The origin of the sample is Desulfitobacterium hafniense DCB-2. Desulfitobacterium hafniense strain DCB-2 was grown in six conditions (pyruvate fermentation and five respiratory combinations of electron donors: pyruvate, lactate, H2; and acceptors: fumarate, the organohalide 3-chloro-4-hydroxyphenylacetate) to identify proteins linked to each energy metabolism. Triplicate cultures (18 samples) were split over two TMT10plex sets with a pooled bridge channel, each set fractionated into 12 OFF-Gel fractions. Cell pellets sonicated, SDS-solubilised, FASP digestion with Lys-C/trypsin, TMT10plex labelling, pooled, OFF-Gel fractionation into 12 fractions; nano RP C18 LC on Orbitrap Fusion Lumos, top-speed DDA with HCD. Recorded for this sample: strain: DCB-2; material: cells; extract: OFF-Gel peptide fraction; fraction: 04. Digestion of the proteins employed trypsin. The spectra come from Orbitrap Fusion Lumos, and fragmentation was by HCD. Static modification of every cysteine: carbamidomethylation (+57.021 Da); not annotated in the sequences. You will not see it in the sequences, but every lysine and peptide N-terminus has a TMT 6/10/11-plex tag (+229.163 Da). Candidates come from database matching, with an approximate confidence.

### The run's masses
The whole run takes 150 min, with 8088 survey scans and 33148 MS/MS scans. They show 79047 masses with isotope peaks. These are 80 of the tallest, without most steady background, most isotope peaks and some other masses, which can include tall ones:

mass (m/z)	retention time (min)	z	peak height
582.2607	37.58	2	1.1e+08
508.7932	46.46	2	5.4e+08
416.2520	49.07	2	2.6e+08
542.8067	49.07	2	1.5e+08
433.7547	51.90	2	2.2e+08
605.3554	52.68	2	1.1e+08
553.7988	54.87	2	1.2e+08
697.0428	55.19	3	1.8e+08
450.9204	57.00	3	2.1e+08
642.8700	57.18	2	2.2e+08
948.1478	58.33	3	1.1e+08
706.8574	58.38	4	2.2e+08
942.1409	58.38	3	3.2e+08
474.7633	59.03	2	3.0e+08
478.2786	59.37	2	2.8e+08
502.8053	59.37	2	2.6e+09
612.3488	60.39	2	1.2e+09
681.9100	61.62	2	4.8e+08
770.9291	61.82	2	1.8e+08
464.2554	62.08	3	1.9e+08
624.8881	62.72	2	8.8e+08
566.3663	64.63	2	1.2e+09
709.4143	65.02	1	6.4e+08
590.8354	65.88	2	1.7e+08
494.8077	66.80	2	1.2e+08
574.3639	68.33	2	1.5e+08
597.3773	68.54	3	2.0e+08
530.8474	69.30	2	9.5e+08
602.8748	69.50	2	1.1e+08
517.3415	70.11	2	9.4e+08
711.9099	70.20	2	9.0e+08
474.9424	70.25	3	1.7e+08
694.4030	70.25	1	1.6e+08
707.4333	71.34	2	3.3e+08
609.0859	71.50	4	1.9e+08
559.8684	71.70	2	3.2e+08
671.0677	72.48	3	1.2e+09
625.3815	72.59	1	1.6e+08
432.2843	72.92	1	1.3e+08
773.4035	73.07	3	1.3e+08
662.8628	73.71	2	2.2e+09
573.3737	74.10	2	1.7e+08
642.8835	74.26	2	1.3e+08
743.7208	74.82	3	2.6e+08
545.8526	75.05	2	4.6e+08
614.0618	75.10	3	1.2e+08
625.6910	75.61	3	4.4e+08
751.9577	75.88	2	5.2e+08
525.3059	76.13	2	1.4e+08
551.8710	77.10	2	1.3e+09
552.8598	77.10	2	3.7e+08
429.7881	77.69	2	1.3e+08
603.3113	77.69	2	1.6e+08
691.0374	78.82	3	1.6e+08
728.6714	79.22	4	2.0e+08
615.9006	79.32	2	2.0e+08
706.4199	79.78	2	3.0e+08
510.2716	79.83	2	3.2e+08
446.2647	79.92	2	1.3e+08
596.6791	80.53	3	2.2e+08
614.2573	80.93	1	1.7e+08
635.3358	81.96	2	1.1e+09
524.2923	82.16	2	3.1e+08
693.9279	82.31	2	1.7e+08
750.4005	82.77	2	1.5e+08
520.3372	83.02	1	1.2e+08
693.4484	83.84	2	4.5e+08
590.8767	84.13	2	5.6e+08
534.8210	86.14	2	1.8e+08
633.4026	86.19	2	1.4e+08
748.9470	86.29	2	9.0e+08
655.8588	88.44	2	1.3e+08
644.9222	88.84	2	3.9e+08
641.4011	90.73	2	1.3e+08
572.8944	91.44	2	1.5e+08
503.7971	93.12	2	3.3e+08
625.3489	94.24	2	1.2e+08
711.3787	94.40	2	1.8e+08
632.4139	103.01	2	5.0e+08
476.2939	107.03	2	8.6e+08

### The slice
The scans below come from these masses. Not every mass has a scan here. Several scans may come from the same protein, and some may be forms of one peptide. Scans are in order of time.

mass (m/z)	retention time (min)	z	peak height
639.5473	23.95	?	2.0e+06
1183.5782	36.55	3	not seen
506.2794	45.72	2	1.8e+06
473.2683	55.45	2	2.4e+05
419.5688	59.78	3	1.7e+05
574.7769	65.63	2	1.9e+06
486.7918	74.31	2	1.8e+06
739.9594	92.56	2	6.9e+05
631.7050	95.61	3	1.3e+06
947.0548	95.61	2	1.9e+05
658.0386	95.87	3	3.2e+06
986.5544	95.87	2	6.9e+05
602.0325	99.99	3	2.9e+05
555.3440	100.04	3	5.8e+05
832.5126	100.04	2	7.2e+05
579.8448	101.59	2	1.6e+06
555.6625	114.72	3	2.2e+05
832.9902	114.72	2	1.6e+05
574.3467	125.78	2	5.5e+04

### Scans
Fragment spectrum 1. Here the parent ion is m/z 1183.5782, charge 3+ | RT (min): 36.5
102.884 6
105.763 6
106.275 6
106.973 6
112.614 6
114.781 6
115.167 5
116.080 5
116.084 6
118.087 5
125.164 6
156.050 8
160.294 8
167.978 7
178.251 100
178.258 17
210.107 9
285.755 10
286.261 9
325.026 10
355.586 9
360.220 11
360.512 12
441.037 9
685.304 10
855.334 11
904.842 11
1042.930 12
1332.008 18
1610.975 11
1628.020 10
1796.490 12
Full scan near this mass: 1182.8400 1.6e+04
Fragment assignments: none
Putative IDs: no confident match

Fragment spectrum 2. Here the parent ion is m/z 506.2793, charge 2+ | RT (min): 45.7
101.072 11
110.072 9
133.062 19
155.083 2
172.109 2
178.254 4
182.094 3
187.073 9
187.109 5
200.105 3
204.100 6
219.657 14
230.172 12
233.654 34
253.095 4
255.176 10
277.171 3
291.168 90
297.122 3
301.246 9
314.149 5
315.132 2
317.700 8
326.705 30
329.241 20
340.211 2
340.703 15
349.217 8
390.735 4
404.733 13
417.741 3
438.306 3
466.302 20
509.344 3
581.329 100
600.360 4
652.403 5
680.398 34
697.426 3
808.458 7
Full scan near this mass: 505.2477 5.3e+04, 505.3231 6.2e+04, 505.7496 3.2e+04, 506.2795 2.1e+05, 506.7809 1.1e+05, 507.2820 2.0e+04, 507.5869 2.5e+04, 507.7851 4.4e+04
Fragment assignments:
imm(Q)	101.072
imm(H)	110.072
y1	133.062
QA-CO internal	172.109
y2-NH3	187.073
QA internal	200.105
y2	204.100
cleaved tag	230.172
HD internal	253.095
a1	301.246
y3-H2O	314.149
y3-NH3	315.132
b1	329.241
b4(2+)	340.703
b5(2+)	404.733
a2	438.306
b2	466.302
b3	581.329
a4	652.403
b4	680.398
b5	808.458
Putative IDs:
1. VHDVQAN - 99%
From: Dihydropteroate synthase (Dhaf_0151, B8FZD6)

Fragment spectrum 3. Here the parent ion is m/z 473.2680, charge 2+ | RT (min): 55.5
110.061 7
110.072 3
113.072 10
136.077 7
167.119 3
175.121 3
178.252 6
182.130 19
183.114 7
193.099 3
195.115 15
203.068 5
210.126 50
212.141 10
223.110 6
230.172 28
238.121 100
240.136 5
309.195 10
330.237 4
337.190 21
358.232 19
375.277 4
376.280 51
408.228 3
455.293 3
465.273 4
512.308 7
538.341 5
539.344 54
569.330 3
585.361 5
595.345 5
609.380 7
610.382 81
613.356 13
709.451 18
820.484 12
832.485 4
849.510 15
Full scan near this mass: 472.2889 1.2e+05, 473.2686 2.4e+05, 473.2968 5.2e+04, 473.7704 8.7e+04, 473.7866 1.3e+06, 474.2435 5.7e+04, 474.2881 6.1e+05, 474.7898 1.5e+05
Fragment assignments: none
Putative IDs: no reliable match

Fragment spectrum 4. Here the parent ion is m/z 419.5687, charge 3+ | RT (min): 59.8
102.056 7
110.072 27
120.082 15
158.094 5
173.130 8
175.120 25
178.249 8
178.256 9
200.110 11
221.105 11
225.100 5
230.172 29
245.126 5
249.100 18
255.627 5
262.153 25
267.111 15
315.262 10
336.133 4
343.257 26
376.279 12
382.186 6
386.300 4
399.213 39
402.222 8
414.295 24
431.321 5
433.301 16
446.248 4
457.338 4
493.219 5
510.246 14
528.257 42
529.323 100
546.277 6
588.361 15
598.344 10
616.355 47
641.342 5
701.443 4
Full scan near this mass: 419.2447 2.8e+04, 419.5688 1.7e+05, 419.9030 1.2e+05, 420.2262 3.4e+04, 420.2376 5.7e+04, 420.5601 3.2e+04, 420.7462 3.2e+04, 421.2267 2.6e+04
Fragment assignments:
imm(E)	102.056
imm(H)	110.072
y1-NH3	158.094
y1	175.120
y3(2+)	200.110
HS internal	225.100
cleaved tag	230.172
y2-NH3	245.126
EH-H2O internal	249.100
y4-H2O(2+)	255.627
y2	262.153
EH internal	267.111
a1	315.262
b1	343.257
y3-NH3	382.186
a2	386.300
y3	399.213
b2	414.295
y4-H2O	510.246
y4	528.257
b3	529.323
a4	588.361
b4-H2O	598.344
b4	616.355
y5	641.342
Putative IDs:
1. LADSIEHSR - 99%
From: methylaspartate ammonia-lyase (Dhaf_4400, B8FVK3)

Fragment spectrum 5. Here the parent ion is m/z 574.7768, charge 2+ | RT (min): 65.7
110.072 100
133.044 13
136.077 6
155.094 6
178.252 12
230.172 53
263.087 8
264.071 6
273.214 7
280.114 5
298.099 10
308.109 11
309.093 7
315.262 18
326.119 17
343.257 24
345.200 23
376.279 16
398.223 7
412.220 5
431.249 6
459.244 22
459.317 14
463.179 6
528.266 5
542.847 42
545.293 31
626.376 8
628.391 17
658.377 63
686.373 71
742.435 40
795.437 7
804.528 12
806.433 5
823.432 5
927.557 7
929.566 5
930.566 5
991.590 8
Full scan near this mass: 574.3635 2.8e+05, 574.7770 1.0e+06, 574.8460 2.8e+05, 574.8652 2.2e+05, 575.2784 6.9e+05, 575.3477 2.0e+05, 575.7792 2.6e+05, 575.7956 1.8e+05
Fragment assignments:
imm(H)	110.072
imm(C(cam))	133.044
cleaved tag	230.172
y2-H2O	308.109
y2	326.119
b1	345.200
b5(2+)	412.220
a2	431.249
b2	459.244
y3	463.179
a3	545.293
a4	658.377
b4	686.373
a5	795.437
b5	823.432
Putative IDs:
1. DNNLHCF - 85%
From: Transcriptional regulator, XRE family (Dhaf_1696, B8FPS8)

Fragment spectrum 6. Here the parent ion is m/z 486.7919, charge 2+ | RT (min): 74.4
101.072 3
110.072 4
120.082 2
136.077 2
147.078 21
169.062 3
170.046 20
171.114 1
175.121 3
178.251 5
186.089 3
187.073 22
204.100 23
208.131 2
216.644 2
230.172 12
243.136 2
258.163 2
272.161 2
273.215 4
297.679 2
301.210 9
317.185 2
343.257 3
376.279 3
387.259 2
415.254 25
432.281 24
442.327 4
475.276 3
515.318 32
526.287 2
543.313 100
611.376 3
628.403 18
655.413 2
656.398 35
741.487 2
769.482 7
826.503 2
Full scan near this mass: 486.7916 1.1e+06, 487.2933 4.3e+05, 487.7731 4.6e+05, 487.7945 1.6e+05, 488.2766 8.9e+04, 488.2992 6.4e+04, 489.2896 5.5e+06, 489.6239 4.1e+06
Fragment assignments:
imm(Q)	101.072
y1	147.078
LG internal	171.114
y2-H2O	186.089
y2-NH3	187.073
y2	204.100
cleaved tag	230.172
a1	273.215
b1	301.210
y3	317.185
a2	387.259
b2	415.254
a3	515.318
b3-NH3	526.287
b3	543.313
a4	628.403
b4	656.398
a5	741.487
b5	769.482
b6	826.503
Putative IDs:
1. ANQILGQ - 99%
From: Adenosylcobinamide kinase (Dhaf_3286, B8G2F4)

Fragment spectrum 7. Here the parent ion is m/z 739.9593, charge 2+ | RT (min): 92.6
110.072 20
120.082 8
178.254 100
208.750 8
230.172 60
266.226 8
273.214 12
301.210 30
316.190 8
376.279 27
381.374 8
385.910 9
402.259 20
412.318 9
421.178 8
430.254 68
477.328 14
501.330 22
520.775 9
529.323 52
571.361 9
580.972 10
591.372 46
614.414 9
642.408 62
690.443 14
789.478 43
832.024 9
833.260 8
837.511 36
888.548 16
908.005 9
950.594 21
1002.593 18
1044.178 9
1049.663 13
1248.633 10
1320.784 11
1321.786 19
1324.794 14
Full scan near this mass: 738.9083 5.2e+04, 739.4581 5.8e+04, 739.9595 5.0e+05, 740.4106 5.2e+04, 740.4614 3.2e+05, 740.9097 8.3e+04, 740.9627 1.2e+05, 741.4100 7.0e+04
Fragment assignments:
imm(F)	120.082
cleaved tag	230.172
a1	273.214
b1	301.210
y1	376.279
a2	402.259
b2	430.254
y2	477.328
a3	501.330
b3	529.323
y3	591.372
a4	614.414
b4	642.408
y4	690.443
b5	789.478
y5	837.511
b6	888.548
y6	950.594
b7	1002.593
y7	1049.663
Putative IDs:
1. AEVLFVNTK - 99%
From: YdjI (Dhaf_3078, B8G040)

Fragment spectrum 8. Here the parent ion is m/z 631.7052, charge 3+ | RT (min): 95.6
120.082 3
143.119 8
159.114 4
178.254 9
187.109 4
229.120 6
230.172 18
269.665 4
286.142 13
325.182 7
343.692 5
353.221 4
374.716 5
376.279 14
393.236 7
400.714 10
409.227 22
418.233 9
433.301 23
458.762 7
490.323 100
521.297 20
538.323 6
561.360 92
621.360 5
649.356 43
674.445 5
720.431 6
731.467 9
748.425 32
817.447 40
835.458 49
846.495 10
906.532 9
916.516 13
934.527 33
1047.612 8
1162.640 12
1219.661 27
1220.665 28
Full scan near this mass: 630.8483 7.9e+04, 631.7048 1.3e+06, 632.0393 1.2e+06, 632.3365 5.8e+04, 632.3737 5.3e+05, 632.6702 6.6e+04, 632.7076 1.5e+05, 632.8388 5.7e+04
Fragment assignments:
VS-CO internal	159.114
VS internal	187.109
LD internal	229.120
cleaved tag	230.172
LDG internal	286.142
y1	376.279
b1	393.236
y2	433.301
y3	490.323
b2	521.297
y4	561.360
a3	621.360
b3	649.356
y5	674.445
a4	720.431
y6	731.467
b4	748.425
b5-H2O	817.447
b5	835.458
y7	846.495
a6	906.532
b6-H2O	916.516
b6	934.527
b7	1047.612
b8	1162.640
b9	1219.661
b9 isotope	1220.665
Putative IDs:
1. YQQVSVLDGIAGGK - 99%
From: YdjI (Dhaf_3078, B8G040)

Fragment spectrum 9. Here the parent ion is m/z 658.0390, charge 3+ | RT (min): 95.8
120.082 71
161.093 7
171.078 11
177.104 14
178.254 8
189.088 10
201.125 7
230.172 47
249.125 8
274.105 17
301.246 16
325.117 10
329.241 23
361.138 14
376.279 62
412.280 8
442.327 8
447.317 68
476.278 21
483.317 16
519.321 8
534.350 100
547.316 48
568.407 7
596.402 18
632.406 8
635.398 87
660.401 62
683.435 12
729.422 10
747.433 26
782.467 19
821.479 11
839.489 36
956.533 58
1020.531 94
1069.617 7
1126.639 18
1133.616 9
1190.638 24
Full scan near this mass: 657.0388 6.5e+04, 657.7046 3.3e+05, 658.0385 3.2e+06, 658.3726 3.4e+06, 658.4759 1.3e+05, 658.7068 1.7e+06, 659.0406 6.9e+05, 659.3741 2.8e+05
Fragment assignments:
imm(F)	120.082
ST-CO internal	161.093
ST-H2O internal	171.078
ST internal	189.088
LS internal	201.125
cleaved tag	230.172
FT internal	249.125
TGD internal	274.105
a1	301.246
b1	329.241
STGD internal	361.138
y1	376.279
b2-CH4SO	412.280
y2	447.317
b2	476.278
b3-CH4SO	483.317
a3	519.321
y3	534.350
b3	547.316
b4-CH4SO	596.402
a4	632.406
y4	635.398
b4	660.401
b5-CH4SO	683.435
b5-H2O	729.422
b5	747.433
y5	782.467
y6-H2O	821.479
y6	839.489
b8-CH4SO	956.533
b8	1020.531
b9-CH4SO	1069.617
b10-CH4SO	1126.639
b9	1133.616
b10	1190.638
Putative IDs:
1. VM[Oxidation]ALSTGDLGFTSAK - 99%
From: Serine--tRNA ligase (serS, B8FXX3)

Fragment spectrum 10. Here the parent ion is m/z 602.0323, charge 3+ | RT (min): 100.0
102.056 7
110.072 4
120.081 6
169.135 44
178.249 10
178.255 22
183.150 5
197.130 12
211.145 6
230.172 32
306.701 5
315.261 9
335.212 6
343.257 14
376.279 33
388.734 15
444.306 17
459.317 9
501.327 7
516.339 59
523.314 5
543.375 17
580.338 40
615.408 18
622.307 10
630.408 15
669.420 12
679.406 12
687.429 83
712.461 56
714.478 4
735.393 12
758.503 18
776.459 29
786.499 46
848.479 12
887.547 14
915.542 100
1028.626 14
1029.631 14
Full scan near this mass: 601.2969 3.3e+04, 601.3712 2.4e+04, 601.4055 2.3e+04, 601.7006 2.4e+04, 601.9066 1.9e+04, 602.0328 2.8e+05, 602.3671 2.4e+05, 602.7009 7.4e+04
Fragment assignments:
imm(E)	102.056
PV-CO internal	169.135
LP-CO internal	183.150
PV internal	197.130
LP internal	211.145
cleaved tag	230.172
a1	315.261
b1	343.257
y1	376.279
y5(2+)	388.734
b2	444.306
y2-CH4SO	459.317
y3-CH4SO	516.339
y2	523.314
b3	543.375
y3	580.338
y4-CH4SO	615.408
b4	630.408
b5-H2O	669.420
y4	679.406
b5	687.429
y5-CH4SO	712.461
a6	758.503
y5	776.459
b6	786.499
a7	887.547
b7	915.542
b8	1028.626
b8 isotope	1029.631
Putative IDs:
1. LTVSGVELPVGM[Oxidation]K - 99%
From: Phospho-2-dehydro-3-deoxyheptonate aldolase (Dhaf_2517, B8FUD1)

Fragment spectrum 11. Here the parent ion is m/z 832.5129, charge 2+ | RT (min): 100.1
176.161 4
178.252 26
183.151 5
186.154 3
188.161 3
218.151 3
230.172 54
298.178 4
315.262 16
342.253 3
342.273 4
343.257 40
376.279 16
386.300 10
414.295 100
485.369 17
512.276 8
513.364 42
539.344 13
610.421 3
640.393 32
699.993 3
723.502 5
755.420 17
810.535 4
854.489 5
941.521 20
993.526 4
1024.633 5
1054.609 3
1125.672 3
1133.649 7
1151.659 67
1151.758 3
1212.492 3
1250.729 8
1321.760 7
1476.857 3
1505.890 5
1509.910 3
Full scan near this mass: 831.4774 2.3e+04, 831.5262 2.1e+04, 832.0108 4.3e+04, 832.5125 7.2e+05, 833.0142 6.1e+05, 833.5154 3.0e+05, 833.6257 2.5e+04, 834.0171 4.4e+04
Fragment assignments:
cleaved tag	230.172
PIS internal	298.178
a1	315.262
b1	343.257
y1	376.279
a2	386.300
b2	414.295
a3	485.369
PISVD internal	512.276
b3	513.364
y2	539.344
b4	610.421
y3	640.393
b5	723.502
y4	755.420
b6	810.535
y5	854.489
y6	941.521
b8	1024.633
y7	1054.609
b9	1125.672
y8-H2O	1133.649
y8	1151.659
y9	1250.729
y10	1321.760
Putative IDs:
1. IAVPISVDTYK - 99%
From: Dihydropteroate synthase (Dhaf_0151, B8FZD6)

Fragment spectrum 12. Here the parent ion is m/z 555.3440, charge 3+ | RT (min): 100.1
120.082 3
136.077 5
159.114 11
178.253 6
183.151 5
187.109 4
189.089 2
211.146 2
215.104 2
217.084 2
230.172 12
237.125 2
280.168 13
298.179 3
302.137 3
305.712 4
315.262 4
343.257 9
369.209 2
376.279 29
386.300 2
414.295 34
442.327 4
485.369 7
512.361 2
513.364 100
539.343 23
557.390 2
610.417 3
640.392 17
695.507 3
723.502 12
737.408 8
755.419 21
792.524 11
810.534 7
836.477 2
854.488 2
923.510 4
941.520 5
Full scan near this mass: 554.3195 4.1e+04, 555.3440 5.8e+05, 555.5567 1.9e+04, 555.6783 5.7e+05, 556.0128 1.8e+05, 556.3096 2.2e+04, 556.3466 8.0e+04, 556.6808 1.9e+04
Same neutral mass as scan 11, at another charge and at about the same time. Recurring here: scan 11's b5, b6, y1, y2, y3, y4, y5 and y6.
Fragment assignments:
imm(Y)	136.077
SV-CO internal	159.114
PI-CO internal	183.151
SV internal	187.109
DT-CO internal	189.089
PI internal	211.146
VD internal	215.104
DT internal	217.084
cleaved tag	230.172
PIS-H2O internal	280.168
PIS internal	298.179
SVD internal	302.137
a1	315.262
b1	343.257
y4-H2O(2+)	369.209
y1	376.279
a2	386.300
b2	414.295
a3	485.369
b3	513.364
y2	539.343
b4	610.417
y3	640.392
a5	695.507
b5	723.502
y4-H2O	737.408
y4	755.419
b6-H2O	792.524
b6	810.534
y5-H2O	836.477
y5	854.488
y6-H2O	923.510
y6	941.520
Putative IDs:
1. IAVPISVDTYK - 99%
From: Dihydropteroate synthase (Dhaf_0151, B8FZD6)

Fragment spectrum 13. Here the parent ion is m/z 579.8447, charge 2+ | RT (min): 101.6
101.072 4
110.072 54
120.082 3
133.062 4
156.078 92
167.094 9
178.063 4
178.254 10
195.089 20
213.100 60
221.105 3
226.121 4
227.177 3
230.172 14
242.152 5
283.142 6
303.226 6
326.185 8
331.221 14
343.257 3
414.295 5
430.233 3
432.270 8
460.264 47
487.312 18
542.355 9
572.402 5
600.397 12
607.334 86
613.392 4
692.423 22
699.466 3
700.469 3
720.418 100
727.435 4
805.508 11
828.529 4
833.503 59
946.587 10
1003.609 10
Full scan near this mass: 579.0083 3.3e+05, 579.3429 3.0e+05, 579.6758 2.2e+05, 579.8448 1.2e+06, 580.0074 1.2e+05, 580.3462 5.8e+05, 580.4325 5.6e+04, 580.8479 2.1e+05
Fragment assignments:
imm(H)	110.072
imm(F)	120.082
y1	156.078
y2-H2O	195.089
y2	213.100
LL internal	227.177
cleaved tag	230.172
a1	303.226
y3	326.185
b1	331.221
a2	432.270
b2	460.264
b3	607.334
a4	692.423
b4	720.418
a5	805.508
b5	833.503
b6	946.587
b7	1003.609
Putative IDs:
1. TEFLLLGH - 99%
From: Cobalamin (Vitamin B12) biosynthesis CbiX protein (Dhaf_1302, B8G240)

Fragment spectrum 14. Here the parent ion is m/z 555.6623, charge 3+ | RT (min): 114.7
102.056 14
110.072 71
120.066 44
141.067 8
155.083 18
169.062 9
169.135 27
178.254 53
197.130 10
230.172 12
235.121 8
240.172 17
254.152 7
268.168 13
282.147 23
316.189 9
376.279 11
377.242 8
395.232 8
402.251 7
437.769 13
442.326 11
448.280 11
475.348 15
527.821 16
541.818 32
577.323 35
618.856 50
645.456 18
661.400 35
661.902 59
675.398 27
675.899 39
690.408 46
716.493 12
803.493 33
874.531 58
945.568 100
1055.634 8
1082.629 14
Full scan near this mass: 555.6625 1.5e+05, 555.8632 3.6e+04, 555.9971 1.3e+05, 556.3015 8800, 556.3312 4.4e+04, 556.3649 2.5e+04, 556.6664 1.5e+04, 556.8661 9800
Fragment assignments:
y1-H2O	102.056
imm(H)	110.072
y1	120.066
PG internal	155.083
PV-CO internal	169.135
PV internal	197.130
cleaved tag	230.172
HP internal	235.121
PGL internal	268.168
y3	316.189
b1	377.242
b2	448.280
b8(2+)	541.818
b3	577.323
b10(2+)	618.856
b11(2+)	675.398
b11(2+) isotope	675.899
b4	690.408
b5	803.493
b6	874.531
b7	945.568
b8	1082.629
Putative IDs:
1. FAELLAAHPGLPVT - 99%
From: Adenosylcobinamide kinase (Dhaf_3286, B8G2F4)

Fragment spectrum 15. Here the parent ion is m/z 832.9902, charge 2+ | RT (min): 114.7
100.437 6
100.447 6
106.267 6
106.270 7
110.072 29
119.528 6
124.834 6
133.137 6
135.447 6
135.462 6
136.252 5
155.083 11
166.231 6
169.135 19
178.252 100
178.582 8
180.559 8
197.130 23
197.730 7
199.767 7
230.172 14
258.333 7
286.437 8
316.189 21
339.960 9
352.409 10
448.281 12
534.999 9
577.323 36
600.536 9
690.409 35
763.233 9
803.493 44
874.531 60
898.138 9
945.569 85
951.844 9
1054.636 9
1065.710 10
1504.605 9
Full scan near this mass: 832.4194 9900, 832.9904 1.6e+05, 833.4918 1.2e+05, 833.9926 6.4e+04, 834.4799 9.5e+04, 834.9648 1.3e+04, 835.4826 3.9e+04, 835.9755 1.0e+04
The same neutral mass as scan 14, at another charge and at about the same time. Recurring here: scan 14's b2, b3, b4, b5, b6, b7 and y3.
Fragment assignments:
imm(H)	110.072
PG internal	155.083
PV-CO internal	169.135
PV internal	197.130
cleaved tag	230.172
y3	316.189
b2	448.281
b3	577.323
b4	690.409
b5	803.493
b6	874.531
b7	945.569
Putative IDs:
1. FAELLAAHPGLPVT - 99%
From: Adenosylcobinamide kinase (Dhaf_3286, B8G2F4)

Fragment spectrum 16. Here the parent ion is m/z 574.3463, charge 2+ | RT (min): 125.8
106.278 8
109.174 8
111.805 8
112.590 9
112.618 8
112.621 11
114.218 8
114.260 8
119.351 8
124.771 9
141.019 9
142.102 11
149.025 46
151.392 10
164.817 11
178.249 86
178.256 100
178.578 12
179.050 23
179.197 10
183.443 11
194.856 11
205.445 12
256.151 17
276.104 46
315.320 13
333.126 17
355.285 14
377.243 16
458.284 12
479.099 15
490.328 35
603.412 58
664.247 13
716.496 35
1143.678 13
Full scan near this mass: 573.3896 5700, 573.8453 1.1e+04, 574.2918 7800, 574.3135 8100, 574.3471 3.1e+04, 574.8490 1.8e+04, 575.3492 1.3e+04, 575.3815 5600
Fragment assignments:
y1	179.050
y2	276.104
y3	333.126
b1	377.243
b2	490.328
b3	603.412
b4	716.496
Putative IDs:
1. FLLIVGPC - 99%
From: Phospho-2-dehydro-3-deoxyheptonate aldolase (Dhaf_2517, B8FUD1)

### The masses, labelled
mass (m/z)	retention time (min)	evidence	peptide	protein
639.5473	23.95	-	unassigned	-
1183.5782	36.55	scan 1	unassigned	-
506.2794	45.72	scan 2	VHDVQAN	Dihydropteroate synthase (B8FZD6)
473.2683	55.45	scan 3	unassigned	-
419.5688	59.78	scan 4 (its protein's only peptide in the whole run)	LADSIEHSR	methylaspartate ammonia-lyase (B8FVK3) (rests on one peptide)
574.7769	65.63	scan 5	DNNLHCF	Transcriptional regulator, XRE family (B8FPS8)
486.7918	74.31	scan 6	ANQILGQ	Adenosylcobinamide kinase (B8G2F4)
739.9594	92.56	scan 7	AEVLFVNTK	YdjI (B8G040)
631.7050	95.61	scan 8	YQQVSVLDGIAGGK	YdjI (B8G040)
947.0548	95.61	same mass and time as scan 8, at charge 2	YQQVSVLDGIAGGK	YdjI (B8G040)
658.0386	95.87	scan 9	VM[Oxidation]ALSTGDLGFTSAK	serS
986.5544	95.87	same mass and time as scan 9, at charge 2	VM[Oxidation]ALSTGDLGFTSAK	serS
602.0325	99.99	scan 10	LTVSGVELPVGM[Oxidation]K	Phospho-2-dehydro-3-deoxyheptonate aldolase (B8FUD1)
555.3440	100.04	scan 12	IAVPISVDTYK	Dihydropteroate synthase (B8FZD6)
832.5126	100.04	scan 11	IAVPISVDTYK	Dihydropteroate synthase (B8FZD6)
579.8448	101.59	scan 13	TEFLLLGH	Cobalamin (Vitamin B12) biosynthesis CbiX protein (B8G240)
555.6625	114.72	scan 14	FAELLAAHPGLPVT	Adenosylcobinamide kinase (B8G2F4)
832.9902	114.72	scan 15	FAELLAAHPGLPVT	Adenosylcobinamide kinase (B8G2F4)
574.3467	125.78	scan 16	FLLIVGPC	Phospho-2-dehydro-3-deoxyheptonate aldolase (B8FUD1)

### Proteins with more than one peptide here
- Scans 2, 11 and 12: 2 peptides of Dihydropteroate synthase (Dhaf_0151, B8FZD6). These scans cover residues 215-225 and 379-385 of its 407 residues.
- Scans 6, 14 and 15: 2 peptides of Adenosylcobinamide kinase (Dhaf_3286, B8G2F4). These scans cover residues 18-31 and 166-172 of its 204 residues.
- Scans 7 and 8: 2 peptides of YdjI (Dhaf_3078, B8G040). These scans cover residues 89-97 and 239-252 of its 330 residues.
- Scans 10 and 16: 2 peptides of Phospho-2-dehydro-3-deoxyheptonate aldolase (Dhaf_2517, B8FUD1). These scans cover residues 47-54 and 169-181 of its 342 residues.